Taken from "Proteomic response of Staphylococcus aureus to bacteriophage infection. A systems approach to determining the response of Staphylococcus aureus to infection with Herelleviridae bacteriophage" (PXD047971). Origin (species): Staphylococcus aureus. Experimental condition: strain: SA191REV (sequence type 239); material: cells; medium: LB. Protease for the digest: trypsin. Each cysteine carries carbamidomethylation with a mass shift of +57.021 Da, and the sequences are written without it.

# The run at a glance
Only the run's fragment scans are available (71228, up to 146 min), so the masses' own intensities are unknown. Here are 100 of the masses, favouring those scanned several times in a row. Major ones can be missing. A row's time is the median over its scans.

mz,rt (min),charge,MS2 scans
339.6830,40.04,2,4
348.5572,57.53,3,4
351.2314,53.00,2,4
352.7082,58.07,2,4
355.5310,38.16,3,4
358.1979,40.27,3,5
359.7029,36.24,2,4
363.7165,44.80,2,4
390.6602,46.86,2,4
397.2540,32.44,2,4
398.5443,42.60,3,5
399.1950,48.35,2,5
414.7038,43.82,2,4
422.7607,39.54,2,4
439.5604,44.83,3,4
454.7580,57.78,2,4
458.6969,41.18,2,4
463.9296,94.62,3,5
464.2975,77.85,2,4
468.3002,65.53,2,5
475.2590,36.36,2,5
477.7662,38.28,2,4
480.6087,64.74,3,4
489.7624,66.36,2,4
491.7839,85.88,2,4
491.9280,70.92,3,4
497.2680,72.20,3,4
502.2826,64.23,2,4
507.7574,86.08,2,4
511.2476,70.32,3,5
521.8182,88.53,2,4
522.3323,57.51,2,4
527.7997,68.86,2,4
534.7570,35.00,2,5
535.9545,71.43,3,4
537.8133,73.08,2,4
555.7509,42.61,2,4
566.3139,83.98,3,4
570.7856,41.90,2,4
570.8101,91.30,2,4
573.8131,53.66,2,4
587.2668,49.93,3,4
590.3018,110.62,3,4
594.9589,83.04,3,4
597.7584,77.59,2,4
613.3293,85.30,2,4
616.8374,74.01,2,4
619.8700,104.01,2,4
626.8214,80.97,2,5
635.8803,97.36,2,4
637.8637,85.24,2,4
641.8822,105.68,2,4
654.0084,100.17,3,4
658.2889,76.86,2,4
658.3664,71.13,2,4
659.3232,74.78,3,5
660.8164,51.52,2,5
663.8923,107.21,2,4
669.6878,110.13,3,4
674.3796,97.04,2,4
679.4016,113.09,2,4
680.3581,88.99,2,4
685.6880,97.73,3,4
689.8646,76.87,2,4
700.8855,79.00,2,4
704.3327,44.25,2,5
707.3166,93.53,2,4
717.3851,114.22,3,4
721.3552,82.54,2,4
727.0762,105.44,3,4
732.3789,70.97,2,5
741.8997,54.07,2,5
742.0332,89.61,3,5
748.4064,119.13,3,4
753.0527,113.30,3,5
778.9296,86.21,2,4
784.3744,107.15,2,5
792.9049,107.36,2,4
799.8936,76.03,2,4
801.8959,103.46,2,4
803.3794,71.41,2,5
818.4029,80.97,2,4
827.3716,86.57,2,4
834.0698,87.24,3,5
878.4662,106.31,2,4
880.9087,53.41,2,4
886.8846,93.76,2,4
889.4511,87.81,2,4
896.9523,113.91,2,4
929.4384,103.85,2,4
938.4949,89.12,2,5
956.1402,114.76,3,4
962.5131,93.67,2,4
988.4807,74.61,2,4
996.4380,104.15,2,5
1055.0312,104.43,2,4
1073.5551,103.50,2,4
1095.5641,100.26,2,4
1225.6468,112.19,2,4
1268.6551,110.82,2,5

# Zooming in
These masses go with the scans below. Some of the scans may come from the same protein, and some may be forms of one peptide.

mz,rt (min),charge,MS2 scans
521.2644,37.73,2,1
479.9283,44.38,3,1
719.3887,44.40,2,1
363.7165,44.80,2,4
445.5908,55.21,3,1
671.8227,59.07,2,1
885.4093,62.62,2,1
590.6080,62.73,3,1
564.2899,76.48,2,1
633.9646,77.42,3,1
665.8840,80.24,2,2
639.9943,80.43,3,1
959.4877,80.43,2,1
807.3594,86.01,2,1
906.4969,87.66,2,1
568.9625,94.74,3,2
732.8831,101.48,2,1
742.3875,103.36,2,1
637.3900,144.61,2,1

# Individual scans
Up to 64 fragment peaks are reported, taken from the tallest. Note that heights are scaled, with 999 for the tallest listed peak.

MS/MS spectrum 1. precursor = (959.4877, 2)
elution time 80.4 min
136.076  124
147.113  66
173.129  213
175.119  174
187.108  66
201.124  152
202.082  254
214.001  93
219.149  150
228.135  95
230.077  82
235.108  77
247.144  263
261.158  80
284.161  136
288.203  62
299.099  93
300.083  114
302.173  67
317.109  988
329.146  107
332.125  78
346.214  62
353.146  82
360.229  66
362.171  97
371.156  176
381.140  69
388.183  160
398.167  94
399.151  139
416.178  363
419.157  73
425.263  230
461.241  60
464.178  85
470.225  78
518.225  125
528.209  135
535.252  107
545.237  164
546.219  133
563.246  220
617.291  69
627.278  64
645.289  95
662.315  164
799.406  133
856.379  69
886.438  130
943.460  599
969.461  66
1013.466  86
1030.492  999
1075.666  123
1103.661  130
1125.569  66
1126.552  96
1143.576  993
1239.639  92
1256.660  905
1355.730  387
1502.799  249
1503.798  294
Ions assigned:
175.119,y1
288.203,y2
425.263,y3
799.406,y7
886.438,y8
943.460,y9
1030.492,y10
1143.576,y11
1256.660,y12
1355.730,y13
1502.799,y14
202.082,b2
317.109,b3
416.178,b4
563.246,b5
662.315,b6
1013.466,y10-NH3
1125.569,y11-H2O
1126.552,y11-NH3
1239.639,y12-NH3
299.099,b3-H2O
300.083,b3-NH3
398.167,b4-H2O
399.151,b4-NH3
545.237,b5-H2O
546.219,b5-NH3
645.289,b6-NH3
388.183,a4
535.252,a5
173.129,int. IS-CO
201.124,int. IS
219.149,int. VF-CO
230.077,int. ND
247.144,int. VF
329.146,int. NDV
346.214,int. VFV
360.229,int. FVI
362.171,int. DVF
461.241,int. DVFV
1503.798,y14 M+1
Peptide: SNDVFVIISGSGSTEHLR [0.98]
Protein: SIS domain-containing protein (GO793_04530, A0A6B0BKL2)

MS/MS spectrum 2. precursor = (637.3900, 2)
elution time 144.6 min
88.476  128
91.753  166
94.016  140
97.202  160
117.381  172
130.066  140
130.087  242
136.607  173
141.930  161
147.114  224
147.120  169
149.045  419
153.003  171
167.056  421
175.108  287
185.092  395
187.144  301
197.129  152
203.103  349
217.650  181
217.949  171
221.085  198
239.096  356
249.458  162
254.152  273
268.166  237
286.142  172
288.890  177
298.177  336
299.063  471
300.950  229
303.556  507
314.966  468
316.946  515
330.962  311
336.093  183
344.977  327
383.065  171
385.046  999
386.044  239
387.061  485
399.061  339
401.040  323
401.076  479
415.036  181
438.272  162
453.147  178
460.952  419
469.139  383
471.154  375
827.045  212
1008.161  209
Ions assigned: nothing assigned
Peptide: no peptide assigned

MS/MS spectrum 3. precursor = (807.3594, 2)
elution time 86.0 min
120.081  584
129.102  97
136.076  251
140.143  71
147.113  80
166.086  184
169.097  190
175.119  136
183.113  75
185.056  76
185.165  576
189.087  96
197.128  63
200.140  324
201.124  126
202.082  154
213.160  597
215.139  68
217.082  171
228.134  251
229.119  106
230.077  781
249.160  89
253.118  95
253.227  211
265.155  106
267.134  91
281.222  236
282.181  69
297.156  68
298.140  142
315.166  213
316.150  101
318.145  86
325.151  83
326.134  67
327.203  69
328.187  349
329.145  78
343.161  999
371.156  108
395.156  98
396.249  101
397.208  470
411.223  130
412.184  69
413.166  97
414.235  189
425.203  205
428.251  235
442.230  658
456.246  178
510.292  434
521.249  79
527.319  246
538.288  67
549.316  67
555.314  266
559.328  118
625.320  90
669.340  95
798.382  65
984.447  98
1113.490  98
Ions assigned:
166.086,y1
267.134,y2
669.340,b6
798.382,b7
984.447,b9
1113.490,b10
120.081,immonium F
Peptide: MTLSHVEADEFSTF [0.85]
Protein: SIS domain-containing protein (GO793_04530, A0A6B0BKL2)

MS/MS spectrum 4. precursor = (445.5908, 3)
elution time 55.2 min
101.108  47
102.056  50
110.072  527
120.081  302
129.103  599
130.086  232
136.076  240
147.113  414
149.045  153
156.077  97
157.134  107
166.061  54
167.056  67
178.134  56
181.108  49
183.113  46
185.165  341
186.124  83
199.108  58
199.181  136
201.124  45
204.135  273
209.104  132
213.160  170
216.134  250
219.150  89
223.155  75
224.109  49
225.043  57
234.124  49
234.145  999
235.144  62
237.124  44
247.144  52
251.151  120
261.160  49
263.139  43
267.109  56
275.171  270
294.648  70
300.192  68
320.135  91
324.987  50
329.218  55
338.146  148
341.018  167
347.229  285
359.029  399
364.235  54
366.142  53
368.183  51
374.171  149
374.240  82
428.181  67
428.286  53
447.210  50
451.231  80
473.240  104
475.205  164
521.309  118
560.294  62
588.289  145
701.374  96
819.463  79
Ions assigned:
147.113,y1
204.135,y2
275.171,y3
374.240,y4
521.309,y5
261.160,y5++
364.235,b3
701.374,b6
129.103,y1-H2O
130.086,y1-NH3
186.124,y2-H2O
199.181,a2
320.135,int. HAE-H2O
338.146,int. HAE
451.231,int. LHAE
475.205,int. HAEH
101.108,immonium K
102.056,immonium E
110.072,immonium H
120.081,immonium F
Peptide: ILHAEHIFVAGK [0.99]
Protein: SIS domain-containing protein (GO793_04530, A0A6B0BKL2)

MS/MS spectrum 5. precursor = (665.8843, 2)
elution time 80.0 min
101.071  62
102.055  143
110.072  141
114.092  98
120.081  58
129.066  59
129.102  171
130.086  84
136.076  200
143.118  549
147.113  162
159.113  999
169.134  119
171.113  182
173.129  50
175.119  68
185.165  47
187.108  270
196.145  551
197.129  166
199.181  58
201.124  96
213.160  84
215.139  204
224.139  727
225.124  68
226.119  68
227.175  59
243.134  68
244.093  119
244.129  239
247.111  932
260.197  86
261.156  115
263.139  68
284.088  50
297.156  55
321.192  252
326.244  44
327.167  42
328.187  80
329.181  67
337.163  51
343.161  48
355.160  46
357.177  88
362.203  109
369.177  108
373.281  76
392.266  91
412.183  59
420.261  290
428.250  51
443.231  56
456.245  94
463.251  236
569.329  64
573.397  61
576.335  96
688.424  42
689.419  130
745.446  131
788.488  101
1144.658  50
Ions assigned:
147.113,y1
261.156,y2
362.203,y3
463.251,y4
576.335,y5
689.419,y6
788.488,y7
1144.658,y11
187.108,b2
244.129,b3
129.102,y1-H2O
130.086,y1-NH3
226.119,b3-H2O
297.156,b4-H2O
412.183,b5-H2O
159.113,a2
244.093,int. GAD
326.244,int. IVL
328.187,int. DIV
343.161,int. VGAD
357.177,int. GADI
Peptide: SVGADIVLITTNK [0.99]
Protein: SIS domain-containing protein (GO793_04530, A0A6B0BKL2)

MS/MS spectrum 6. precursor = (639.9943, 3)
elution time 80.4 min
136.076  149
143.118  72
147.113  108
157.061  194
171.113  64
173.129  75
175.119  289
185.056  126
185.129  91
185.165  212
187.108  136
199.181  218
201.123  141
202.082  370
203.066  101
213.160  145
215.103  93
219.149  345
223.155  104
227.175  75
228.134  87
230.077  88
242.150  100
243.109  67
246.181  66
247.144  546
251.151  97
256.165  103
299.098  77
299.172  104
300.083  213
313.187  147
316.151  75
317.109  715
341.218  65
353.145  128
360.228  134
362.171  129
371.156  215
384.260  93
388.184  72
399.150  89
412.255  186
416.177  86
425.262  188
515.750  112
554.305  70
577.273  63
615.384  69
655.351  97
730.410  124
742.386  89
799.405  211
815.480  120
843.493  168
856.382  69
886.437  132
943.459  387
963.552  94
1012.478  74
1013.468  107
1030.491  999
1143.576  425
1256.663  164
Same neutral mass as scan 1, in a different charge state and at about the same time. Recurring here: scan 1's y1, y3, y7, y8, y9, y10, y11 and y12.
Ions assigned:
175.119,y1
425.262,y3
554.305,y4
655.351,y5
742.386,y6
799.405,y7
886.437,y8
943.459,y9
1030.491,y10
515.750,y10++
1143.576,y11
1256.663,y12
202.082,b2
317.109,b3
416.177,b4
1012.478,y10-H2O
1013.468,y10-NH3
185.056,b2-NH3
299.098,b3-H2O
300.083,b3-NH3
399.150,b4-NH3
388.184,a4
173.129,int. IS-CO
185.165,int. VI-CO
187.108,int. DV-CO
199.181,int. II-CO
201.123,int. IS
213.160,int. VI
215.103,int. DV
219.149,int. VF-CO
223.155,int. HL-CO
227.175,int. II
230.077,int. ND
247.144,int. VF
251.151,int. HL
360.228,int. FVI
362.171,int. DVF
Peptide: SNDVFVIISGSGSTEHLR [0.99]
Protein: SIS domain-containing protein (GO793_04530, A0A6B0BKL2)

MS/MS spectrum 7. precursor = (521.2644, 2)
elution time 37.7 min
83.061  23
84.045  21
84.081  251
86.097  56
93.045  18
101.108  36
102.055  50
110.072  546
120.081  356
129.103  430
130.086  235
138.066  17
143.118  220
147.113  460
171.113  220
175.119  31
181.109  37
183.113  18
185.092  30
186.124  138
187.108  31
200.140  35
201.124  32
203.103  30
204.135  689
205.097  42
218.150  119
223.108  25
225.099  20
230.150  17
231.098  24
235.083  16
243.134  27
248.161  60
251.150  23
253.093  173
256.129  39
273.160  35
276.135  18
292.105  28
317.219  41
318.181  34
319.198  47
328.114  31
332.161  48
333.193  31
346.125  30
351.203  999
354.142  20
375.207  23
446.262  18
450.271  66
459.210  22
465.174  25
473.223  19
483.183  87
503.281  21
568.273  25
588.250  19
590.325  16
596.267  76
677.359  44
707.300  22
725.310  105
Ions assigned:
147.113,y1
218.150,y2
317.219,y3
446.262,y4
253.093,b2
354.142,b3
483.183,b4
596.267,b5
725.310,b6
129.103,y1-H2O
130.086,y1-NH3
200.140,y2-H2O
201.124,y2-NH3
235.083,b2-H2O
465.174,b4-H2O
707.300,b6-H2O
225.099,a2
568.273,a5
328.114,int. DTE-H2O
346.125,int. DTE
459.210,int. DTEI
473.223,int. TEIE
84.045,immonium E-H2O
84.081,immonium K-NH3
86.097,immonium L/I
101.108,immonium K
102.055,immonium E
110.072,immonium H
Peptide: HDTEIEVAK [0.99]
Protein: 7-cyano-7-deazaguanine synthase (queC, Q99VR1)

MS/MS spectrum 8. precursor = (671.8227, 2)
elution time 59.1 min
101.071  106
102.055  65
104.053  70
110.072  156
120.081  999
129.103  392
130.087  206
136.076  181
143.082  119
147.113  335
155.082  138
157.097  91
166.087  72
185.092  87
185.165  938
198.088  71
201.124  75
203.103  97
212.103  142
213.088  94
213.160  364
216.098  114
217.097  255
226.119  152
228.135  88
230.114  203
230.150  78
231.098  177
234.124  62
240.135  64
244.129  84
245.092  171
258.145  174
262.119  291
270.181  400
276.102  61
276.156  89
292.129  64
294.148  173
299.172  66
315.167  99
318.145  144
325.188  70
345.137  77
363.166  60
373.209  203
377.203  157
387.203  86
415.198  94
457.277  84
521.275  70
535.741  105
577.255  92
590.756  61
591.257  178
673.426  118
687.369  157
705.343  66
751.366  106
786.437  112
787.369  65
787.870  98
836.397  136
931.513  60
Ions assigned: nothing assigned
Peptide: no reliable match

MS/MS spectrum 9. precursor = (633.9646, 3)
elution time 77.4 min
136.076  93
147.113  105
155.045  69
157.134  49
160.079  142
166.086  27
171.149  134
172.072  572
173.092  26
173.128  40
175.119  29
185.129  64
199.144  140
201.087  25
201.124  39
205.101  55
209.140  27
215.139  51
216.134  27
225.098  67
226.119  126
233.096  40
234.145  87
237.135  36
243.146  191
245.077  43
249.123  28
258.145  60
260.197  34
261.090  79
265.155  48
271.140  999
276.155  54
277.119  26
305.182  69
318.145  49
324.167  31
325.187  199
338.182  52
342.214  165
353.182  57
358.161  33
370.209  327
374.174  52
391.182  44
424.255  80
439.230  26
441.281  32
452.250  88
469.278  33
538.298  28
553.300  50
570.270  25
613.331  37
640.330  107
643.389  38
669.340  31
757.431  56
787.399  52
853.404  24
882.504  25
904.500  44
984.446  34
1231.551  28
Compared with scan 3, this peptide measures about 286.17 Da heavier. The peaks in common include scan 3's b6 and b9. Moved by the same mass: that scan's y1 to 452.250 (y4 here), y2 to 553.300 (y5 here).
Ions assigned:
147.113,y1
234.145,y2
305.182,y3
452.250,y4
553.300,y5
640.330,y6
787.399,y7
1231.551,y11
233.096,b2
570.270,b5
669.340,b6
984.446,b9
216.134,y2-H2O
205.101,a2
Peptide: MTLSHVEADEFSTFASK [0.90]
Protein: SIS domain-containing protein (GO793_04530, A0A6B0BKL2)

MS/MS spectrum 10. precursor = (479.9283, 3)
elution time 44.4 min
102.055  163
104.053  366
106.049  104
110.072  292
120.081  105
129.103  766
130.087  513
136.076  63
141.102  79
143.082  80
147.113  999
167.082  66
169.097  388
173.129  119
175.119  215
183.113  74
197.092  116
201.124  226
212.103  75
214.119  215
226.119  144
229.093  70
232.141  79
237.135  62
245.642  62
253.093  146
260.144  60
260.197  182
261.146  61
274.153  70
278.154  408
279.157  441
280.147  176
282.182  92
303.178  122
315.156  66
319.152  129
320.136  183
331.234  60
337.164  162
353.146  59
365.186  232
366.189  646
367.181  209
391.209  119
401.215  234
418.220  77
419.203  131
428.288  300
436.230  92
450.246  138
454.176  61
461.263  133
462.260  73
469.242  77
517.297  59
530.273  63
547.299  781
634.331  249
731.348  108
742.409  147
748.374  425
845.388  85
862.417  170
Ions assigned:
147.113,y1
260.197,y2
331.234,y3
428.288,y4
337.164,b3
436.230,b4
129.103,y1-H2O
130.087,y1-NH3
319.152,b3-H2O
320.136,b3-NH3
418.220,b4-H2O
419.203,b4-NH3
282.182,int. PAI
102.055,immonium E
110.072,immonium H
Peptide: QAHVVGESTTPAIK [0.90]
Protein: SIS domain-containing protein (GO793_04530, A0A6B0BKL2)

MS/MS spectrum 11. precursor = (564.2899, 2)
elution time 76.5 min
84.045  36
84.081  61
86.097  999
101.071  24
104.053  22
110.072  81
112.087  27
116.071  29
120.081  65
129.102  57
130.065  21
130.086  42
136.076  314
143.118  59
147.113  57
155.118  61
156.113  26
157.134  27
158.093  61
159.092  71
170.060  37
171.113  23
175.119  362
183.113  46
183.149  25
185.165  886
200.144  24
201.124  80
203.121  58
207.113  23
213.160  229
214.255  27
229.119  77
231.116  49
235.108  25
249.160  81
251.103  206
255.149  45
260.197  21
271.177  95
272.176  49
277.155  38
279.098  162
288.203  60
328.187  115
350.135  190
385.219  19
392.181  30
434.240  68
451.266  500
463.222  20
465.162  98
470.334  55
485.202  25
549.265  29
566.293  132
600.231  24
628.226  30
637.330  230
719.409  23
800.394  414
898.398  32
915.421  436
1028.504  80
Ions assigned:
175.119,y1
288.203,y2
451.266,y3
566.293,y4
637.330,y5
800.394,y6
915.421,y7
1028.504,y8
213.160,b2
328.187,b3
158.093,y1-NH3
271.177,y2-NH3
434.240,y3-NH3
549.265,y4-NH3
898.398,y7-NH3
185.165,a2
201.124,int. LD-CO
207.113,int. YA-CO
229.119,int. LD
235.108,int. YA
249.160,int. YI-CO
251.103,int. DY-CO
277.155,int. YI
279.098,int. DY
350.135,int. DYA
392.181,int. LDY
463.222,int. LDYA
465.162,int. DYAD
86.097,immonium L/I
112.087,immonium R-NH3
136.076,immonium Y
Peptide: VLDYADYIR [0.99]
Protein: Cro/CI family transcriptional regulator (GQX52_05585, A0A0C6EXH0)

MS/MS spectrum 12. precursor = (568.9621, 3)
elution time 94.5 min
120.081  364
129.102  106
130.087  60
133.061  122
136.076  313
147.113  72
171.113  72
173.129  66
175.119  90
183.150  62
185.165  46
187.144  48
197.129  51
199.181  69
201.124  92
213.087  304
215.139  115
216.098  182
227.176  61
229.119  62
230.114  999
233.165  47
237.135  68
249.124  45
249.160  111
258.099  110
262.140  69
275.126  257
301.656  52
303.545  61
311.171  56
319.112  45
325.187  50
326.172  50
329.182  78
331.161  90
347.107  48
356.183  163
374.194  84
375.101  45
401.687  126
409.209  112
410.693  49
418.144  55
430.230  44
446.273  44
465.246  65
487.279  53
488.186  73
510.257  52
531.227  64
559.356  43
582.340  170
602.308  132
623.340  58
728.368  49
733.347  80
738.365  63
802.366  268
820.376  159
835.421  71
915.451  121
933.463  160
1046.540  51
Ions assigned:
133.061,y1
230.114,y2
331.161,y3
275.126,b2
374.194,b3
487.279,b4
602.308,b5
301.656,b5++
733.347,b6
820.376,b7
410.693,b7++
933.463,b8
1046.540,b9
213.087,y2-NH3
356.183,b3-H2O
802.366,b7-H2O
401.687,b7-H2O++
915.451,b8-H2O
173.129,int. SL-CO
187.144,int. LT-CO
197.129,int. LT-H2O
199.181,int. LL-CO
201.124,int. SL
215.139,int. LT
216.098,int. SQ
227.176,int. LL
229.119,int. LD
237.135,int. HV
311.171,int. LSQ-H2O
329.182,int. LSQ
430.230,int. SQLT
465.246,int. HVLD
Peptide: HHVLDMSLLSQLTPN [0.99]
Protein: 7-cyano-7-deazaguanine synthase (queC, Q99VR1)

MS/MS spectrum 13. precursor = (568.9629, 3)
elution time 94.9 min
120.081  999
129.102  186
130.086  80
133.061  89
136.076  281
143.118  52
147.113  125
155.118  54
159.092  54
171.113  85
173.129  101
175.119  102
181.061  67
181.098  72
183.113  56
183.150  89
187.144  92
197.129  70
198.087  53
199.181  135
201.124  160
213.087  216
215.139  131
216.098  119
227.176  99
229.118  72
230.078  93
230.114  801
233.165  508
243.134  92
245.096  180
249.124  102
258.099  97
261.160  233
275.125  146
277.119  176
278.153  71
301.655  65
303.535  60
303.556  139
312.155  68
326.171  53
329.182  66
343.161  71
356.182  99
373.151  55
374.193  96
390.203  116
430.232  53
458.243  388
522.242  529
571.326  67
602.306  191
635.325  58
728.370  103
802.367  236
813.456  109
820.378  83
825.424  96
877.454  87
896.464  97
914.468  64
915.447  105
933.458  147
Same precursor as scan 12 and at about the same time. The peaks in common include scan 12's b2, b3, b5, b5++, b7, b8, y1 and y2.
Ions assigned:
133.061,y1
230.114,y2
275.125,b2
374.193,b3
602.306,b5
301.655,b5++
820.378,b7
933.458,b8
213.087,y2-NH3
356.182,b3-H2O
802.367,b7-H2O
915.447,b8-H2O
329.182,int. LSQ
430.232,int. SQLT
Peptide: HHVLDMSLLSQLTPN [0.99]
Protein: 7-cyano-7-deazaguanine synthase (queC, Q99VR1)

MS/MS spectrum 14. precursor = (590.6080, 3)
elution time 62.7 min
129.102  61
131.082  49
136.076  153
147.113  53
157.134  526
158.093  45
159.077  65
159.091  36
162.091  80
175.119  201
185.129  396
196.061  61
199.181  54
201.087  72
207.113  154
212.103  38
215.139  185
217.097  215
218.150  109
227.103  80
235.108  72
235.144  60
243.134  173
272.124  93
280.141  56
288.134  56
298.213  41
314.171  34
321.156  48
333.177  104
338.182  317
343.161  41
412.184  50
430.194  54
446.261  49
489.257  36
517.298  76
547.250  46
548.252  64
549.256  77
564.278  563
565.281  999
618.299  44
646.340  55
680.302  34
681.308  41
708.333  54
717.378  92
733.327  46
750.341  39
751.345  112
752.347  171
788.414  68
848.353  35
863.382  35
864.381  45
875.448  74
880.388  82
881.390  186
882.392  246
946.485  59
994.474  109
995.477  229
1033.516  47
Ions assigned:
175.119,y1
489.257,y3
618.299,y4
733.327,y5
848.353,y6
280.141,b3
708.333,b7
158.093,y1-NH3
159.091,immonium W
Peptide: AAHLEGELTDDEWQR [0.90]
Protein: Cro/CI family transcriptional regulator (GQX52_05585, A0A0C6EXH0)
Probably co-isolated: FSASAAEAIDAK (2+, m/z 590.80): y1 147.113, y2 218.150, b2 235.108, y3 333.177, y4 446.261, y5 517.298, y6 646.340, y7 717.378, y8 788.414, y9 875.448, y10 946.485, y11 1033.516

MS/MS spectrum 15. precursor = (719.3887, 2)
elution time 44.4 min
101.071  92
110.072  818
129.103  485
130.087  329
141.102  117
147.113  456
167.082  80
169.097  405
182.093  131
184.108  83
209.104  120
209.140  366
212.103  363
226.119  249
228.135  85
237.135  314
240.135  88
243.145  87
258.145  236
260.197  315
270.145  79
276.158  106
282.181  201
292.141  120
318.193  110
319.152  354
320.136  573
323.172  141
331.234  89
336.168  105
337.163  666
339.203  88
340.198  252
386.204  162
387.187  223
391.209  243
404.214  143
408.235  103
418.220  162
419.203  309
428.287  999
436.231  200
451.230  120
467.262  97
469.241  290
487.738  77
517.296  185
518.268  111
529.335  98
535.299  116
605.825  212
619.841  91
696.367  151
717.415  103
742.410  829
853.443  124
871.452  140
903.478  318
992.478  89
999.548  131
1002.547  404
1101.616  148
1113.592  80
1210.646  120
The same neutral mass as scan 10, at another charge and at about the same time. Recurring here: scan 10's b3, b4, y1, y2, y3 and y4.
Ions assigned:
147.113,y1
260.197,y2
331.234,y3
428.287,y4
529.335,y5
717.415,y7
903.478,y9
1002.547,y10
1101.616,y11
619.841,y12++
337.163,b3
436.231,b4
535.299,b5
129.103,y1-H2O
130.087,y1-NH3
182.093,b2-H2O
319.152,b3-H2O
320.136,b3-NH3
418.220,b4-H2O
419.203,b4-NH3
518.268,b5-NH3
992.478,b10-H2O
101.071,a1
408.235,a4
141.102,int. PA-CO
169.097,int. PA
209.104,int. AH
209.140,int. HV-CO
237.135,int. HV
270.145,int. TPA
282.181,int. PAI
387.187,int. STTP
110.072,immonium H
Peptide: QAHVVGESTTPAIK [0.99]
Protein: SIS domain-containing protein (GO793_04530, A0A6B0BKL2)

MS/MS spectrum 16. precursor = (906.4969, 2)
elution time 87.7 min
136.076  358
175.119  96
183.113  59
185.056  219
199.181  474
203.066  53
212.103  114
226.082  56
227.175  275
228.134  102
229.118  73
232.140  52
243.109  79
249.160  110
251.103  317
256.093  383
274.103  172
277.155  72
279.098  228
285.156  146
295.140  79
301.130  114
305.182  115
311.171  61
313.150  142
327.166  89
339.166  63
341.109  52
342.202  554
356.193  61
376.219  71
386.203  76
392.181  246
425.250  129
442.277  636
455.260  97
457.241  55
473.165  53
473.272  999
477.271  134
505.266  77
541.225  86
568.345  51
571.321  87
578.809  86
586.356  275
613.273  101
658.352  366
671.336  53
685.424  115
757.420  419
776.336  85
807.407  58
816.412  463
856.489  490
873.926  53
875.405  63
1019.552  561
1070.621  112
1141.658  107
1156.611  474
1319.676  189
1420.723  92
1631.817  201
Ions assigned:
305.182,y3
376.219,y4
473.272,y5
586.356,y6
685.424,y7
1070.621,y11
1141.658,y12
203.066,b2
274.103,b3
671.336,b7
455.260,y5-H2O
568.345,y6-H2O
185.056,b2-H2O
256.093,b3-H2O
541.225,b6-NH3
285.156,int. IGN
327.166,int. PAGT
356.193,int. AIGN
386.203,int. GTNI
Peptide: DSAIGNLAGTNIVLPAGTK [0.50]; alternatively DSAIGNIAGTNIVLPAGTK [0.50]
The sequence fits with Ile and with Leu.
Protein: SIS domain-containing protein (GO793_04530, A0A6B0BKL2)

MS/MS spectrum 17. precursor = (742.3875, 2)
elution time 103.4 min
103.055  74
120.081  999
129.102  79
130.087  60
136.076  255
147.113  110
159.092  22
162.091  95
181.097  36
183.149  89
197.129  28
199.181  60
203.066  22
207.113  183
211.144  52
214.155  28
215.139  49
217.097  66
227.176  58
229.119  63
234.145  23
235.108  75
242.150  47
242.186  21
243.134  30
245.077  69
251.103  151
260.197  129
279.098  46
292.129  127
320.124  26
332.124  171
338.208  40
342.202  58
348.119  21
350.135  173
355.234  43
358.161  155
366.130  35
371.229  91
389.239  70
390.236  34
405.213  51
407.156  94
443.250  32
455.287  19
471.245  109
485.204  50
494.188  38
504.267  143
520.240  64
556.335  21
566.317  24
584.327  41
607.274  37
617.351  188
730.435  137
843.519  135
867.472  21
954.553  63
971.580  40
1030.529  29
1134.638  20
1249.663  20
Ions assigned:
147.113,y1
260.197,y2
389.239,y3
504.267,y4
617.351,y5
730.435,y6
843.519,y7
971.580,y8
1134.638,y9
1249.663,y10
235.108,b2
350.135,b3
129.102,y1-H2O
130.087,y1-NH3
242.186,y2-H2O
371.229,y3-H2O
954.553,y8-NH3
217.097,b2-H2O
332.124,b3-H2O
207.113,a2
199.181,int. LI-CO
203.066,int. SD
214.155,int. QL-CO
215.139,int. EL-CO
227.176,int. LI
229.119,int. LD
242.150,int. QL
243.134,int. EL
245.077,int. DE
251.103,int. DY-CO
279.098,int. DY
292.129,int. YQ
342.202,int. ILD
348.119,int. SDY-H2O
355.234,int. QLI
358.161,int. LDE
366.130,int. SDY
405.213,int. YQL
407.156,int. DYQ
455.287,int. LILD
471.245,int. ILDE
494.188,int. SDYQ
520.240,int. DYQL
120.081,immonium F
136.076,immonium Y
Peptide: FSDYQLILDELK [0.99]
Protein: SIS domain-containing protein (GO793_04530, A0A6B0BKL2)

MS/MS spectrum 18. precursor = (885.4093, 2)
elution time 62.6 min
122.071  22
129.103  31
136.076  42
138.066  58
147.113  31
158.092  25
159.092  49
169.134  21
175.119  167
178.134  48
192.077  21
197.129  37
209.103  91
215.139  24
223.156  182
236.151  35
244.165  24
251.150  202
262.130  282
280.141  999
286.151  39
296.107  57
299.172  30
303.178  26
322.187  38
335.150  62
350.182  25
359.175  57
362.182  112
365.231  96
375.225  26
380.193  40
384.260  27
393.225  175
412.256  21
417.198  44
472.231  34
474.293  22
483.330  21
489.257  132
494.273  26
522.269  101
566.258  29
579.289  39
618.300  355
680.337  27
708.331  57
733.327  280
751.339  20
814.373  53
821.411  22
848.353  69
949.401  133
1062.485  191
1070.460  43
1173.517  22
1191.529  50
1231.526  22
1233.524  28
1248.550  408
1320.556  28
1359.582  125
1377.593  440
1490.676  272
The same neutral mass as scan 14, in a different charge state and at about the same time. The peaks in common include scan 14's b3, b7, y1, y3, y4, y5 and y6.
Ions assigned:
175.119,y1
303.178,y2
489.257,y3
618.300,y4
733.327,y5
848.353,y6
949.401,y7
1062.485,y8
1191.529,y9
1248.550,y10
1377.593,y11
1490.676,y12
814.373,y13++
280.141,b3
393.225,b4
522.269,b5
579.289,b6
708.331,b7
821.411,b8
158.092,y1-NH3
286.151,y2-NH3
472.231,y3-NH3
1173.517,y9-H2O
1231.526,y10-NH3
1359.582,y11-H2O
262.130,b3-H2O
365.231,a4
494.273,a5
680.337,a7
197.129,int. LT-H2O
209.103,int. AH
215.139,int. LT
223.156,int. HL-CO
251.150,int. HL
322.187,int. AHL
362.182,int. HLE-H2O
380.193,int. HLE
159.092,immonium W
Peptide: AAHLEGELTDDEWQR [0.99]
Protein: Cro/CI family transcriptional regulator (GQX52_05585, A0A0C6EXH0)

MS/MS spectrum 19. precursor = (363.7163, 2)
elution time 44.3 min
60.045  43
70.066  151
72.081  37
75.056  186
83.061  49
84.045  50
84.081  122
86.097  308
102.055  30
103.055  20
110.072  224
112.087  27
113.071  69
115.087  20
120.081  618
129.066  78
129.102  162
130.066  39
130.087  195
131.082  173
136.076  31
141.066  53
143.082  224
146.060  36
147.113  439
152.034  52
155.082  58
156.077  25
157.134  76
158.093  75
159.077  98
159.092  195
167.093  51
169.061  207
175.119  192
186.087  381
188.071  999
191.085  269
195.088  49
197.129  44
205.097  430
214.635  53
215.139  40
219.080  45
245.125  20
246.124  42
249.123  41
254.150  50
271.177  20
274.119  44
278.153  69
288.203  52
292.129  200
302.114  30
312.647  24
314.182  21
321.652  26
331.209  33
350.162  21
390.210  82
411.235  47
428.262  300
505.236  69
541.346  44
Ions assigned:
175.119,y1
331.209,y3
428.262,y4
214.635,y4++
541.346,y5
271.177,y5++
186.087,b2
314.182,y3-NH3
411.235,y4-NH3
169.061,b2-NH3
158.093,a2
254.150,int. PGV
70.066,immonium P
72.081,immonium V
84.045,immonium Q-NH3
86.097,immonium L/I
112.087,immonium R-NH3
Peptide: GQIPGVR [0.45]
Protein: Small ribosomal subunit protein uS14B (rpsZ, P66411), if the peptide is right

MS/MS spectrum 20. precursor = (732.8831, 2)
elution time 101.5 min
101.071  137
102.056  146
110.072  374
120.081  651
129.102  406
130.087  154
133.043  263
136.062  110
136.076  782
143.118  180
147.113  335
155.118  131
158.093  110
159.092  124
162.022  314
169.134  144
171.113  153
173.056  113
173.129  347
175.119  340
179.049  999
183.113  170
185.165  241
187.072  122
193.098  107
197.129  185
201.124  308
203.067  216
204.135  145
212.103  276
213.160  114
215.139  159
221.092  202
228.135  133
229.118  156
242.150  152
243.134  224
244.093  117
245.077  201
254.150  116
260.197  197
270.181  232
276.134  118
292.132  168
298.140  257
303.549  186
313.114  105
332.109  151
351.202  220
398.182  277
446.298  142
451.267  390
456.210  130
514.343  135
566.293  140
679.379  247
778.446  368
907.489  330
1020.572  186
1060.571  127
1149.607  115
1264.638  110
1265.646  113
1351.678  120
Ions assigned:
175.119,y1
451.267,y3
566.293,y4
679.379,y5
778.446,y6
907.489,y7
1020.572,y8
1149.607,y9
1264.638,y10
1351.678,y11
201.124,b2
158.093,y1-NH3
183.113,b2-H2O
298.140,b3-H2O
173.129,a2
332.109,int. SDE
102.056,immonium E
136.076,immonium Y
1265.646,y10 M+1
Peptide: LSDELEVLDYIR [0.99]
Protein: 7-cyano-7-deazaguanine synthase (queC, Q99VR1)

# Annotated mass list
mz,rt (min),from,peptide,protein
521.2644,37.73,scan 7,HDTEIEVAK,queC
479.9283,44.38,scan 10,QAHVVGESTTPAIK,SIS domain-containing protein (A0A6B0BKL2)
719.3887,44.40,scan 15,QAHVVGESTTPAIK,SIS domain-containing protein (A0A6B0BKL2)
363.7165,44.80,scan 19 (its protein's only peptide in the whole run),GQIPGVR (only a guess),"rpsZ, if the peptide is right (rests on one peptide)"
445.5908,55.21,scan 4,ILHAEHIFVAGK,SIS domain-containing protein (A0A6B0BKL2)
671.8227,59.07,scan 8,unassigned,-
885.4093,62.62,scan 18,AAHLEGELTDDEWQR,Cro/CI family transcriptional regulator (A0A0C6EXH0)
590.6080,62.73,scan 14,AAHLEGELTDDEWQR,Cro/CI family transcriptional regulator (A0A0C6EXH0)
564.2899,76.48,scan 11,VLDYADYIR,Cro/CI family transcriptional regulator (A0A0C6EXH0)
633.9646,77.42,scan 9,MTLSHVEADEFSTFASK,SIS domain-containing protein (A0A6B0BKL2)
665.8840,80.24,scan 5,SVGADIVLITTNK,SIS domain-containing protein (A0A6B0BKL2)
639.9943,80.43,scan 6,SNDVFVIISGSGSTEHLR,SIS domain-containing protein (A0A6B0BKL2)
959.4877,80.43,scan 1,SNDVFVIISGSGSTEHLR,SIS domain-containing protein (A0A6B0BKL2)
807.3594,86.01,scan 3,MTLSHVEADEFSTF,SIS domain-containing protein (A0A6B0BKL2)
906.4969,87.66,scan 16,DSAIGNLAGTNIVLPAGTK (I or L uncertain),SIS domain-containing protein (A0A6B0BKL2)
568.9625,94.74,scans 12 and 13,HHVLDMSLLSQLTPN,queC
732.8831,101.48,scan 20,LSDELEVLDYIR,queC
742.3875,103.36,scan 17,FSDYQLILDELK,SIS domain-containing protein (A0A6B0BKL2)
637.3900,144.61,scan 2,unassigned,-

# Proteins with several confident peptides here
- Scans 1, 3, 4, 5, 6, 9, 10, 15, 16 and 17: 8 peptides of SIS domain-containing protein (GO793_04530, A0A6B0BKL2). These scans cover residues 4-44, 64-95 and 103-134 of its 137 residues.
- Scans 7, 12, 13 and 20: 3 peptides of 7-cyano-7-deazaguanine synthase (queC, Q99VR1). These scans cover residues 45-53, 63-77 and 173-184 of its 222 residues.
- Scans 11, 14 and 18: 2 peptides of Cro/CI family transcriptional regulator (GQX52_05585, A0A0C6EXH0). These scans cover residues 82-105 of its 109 residues.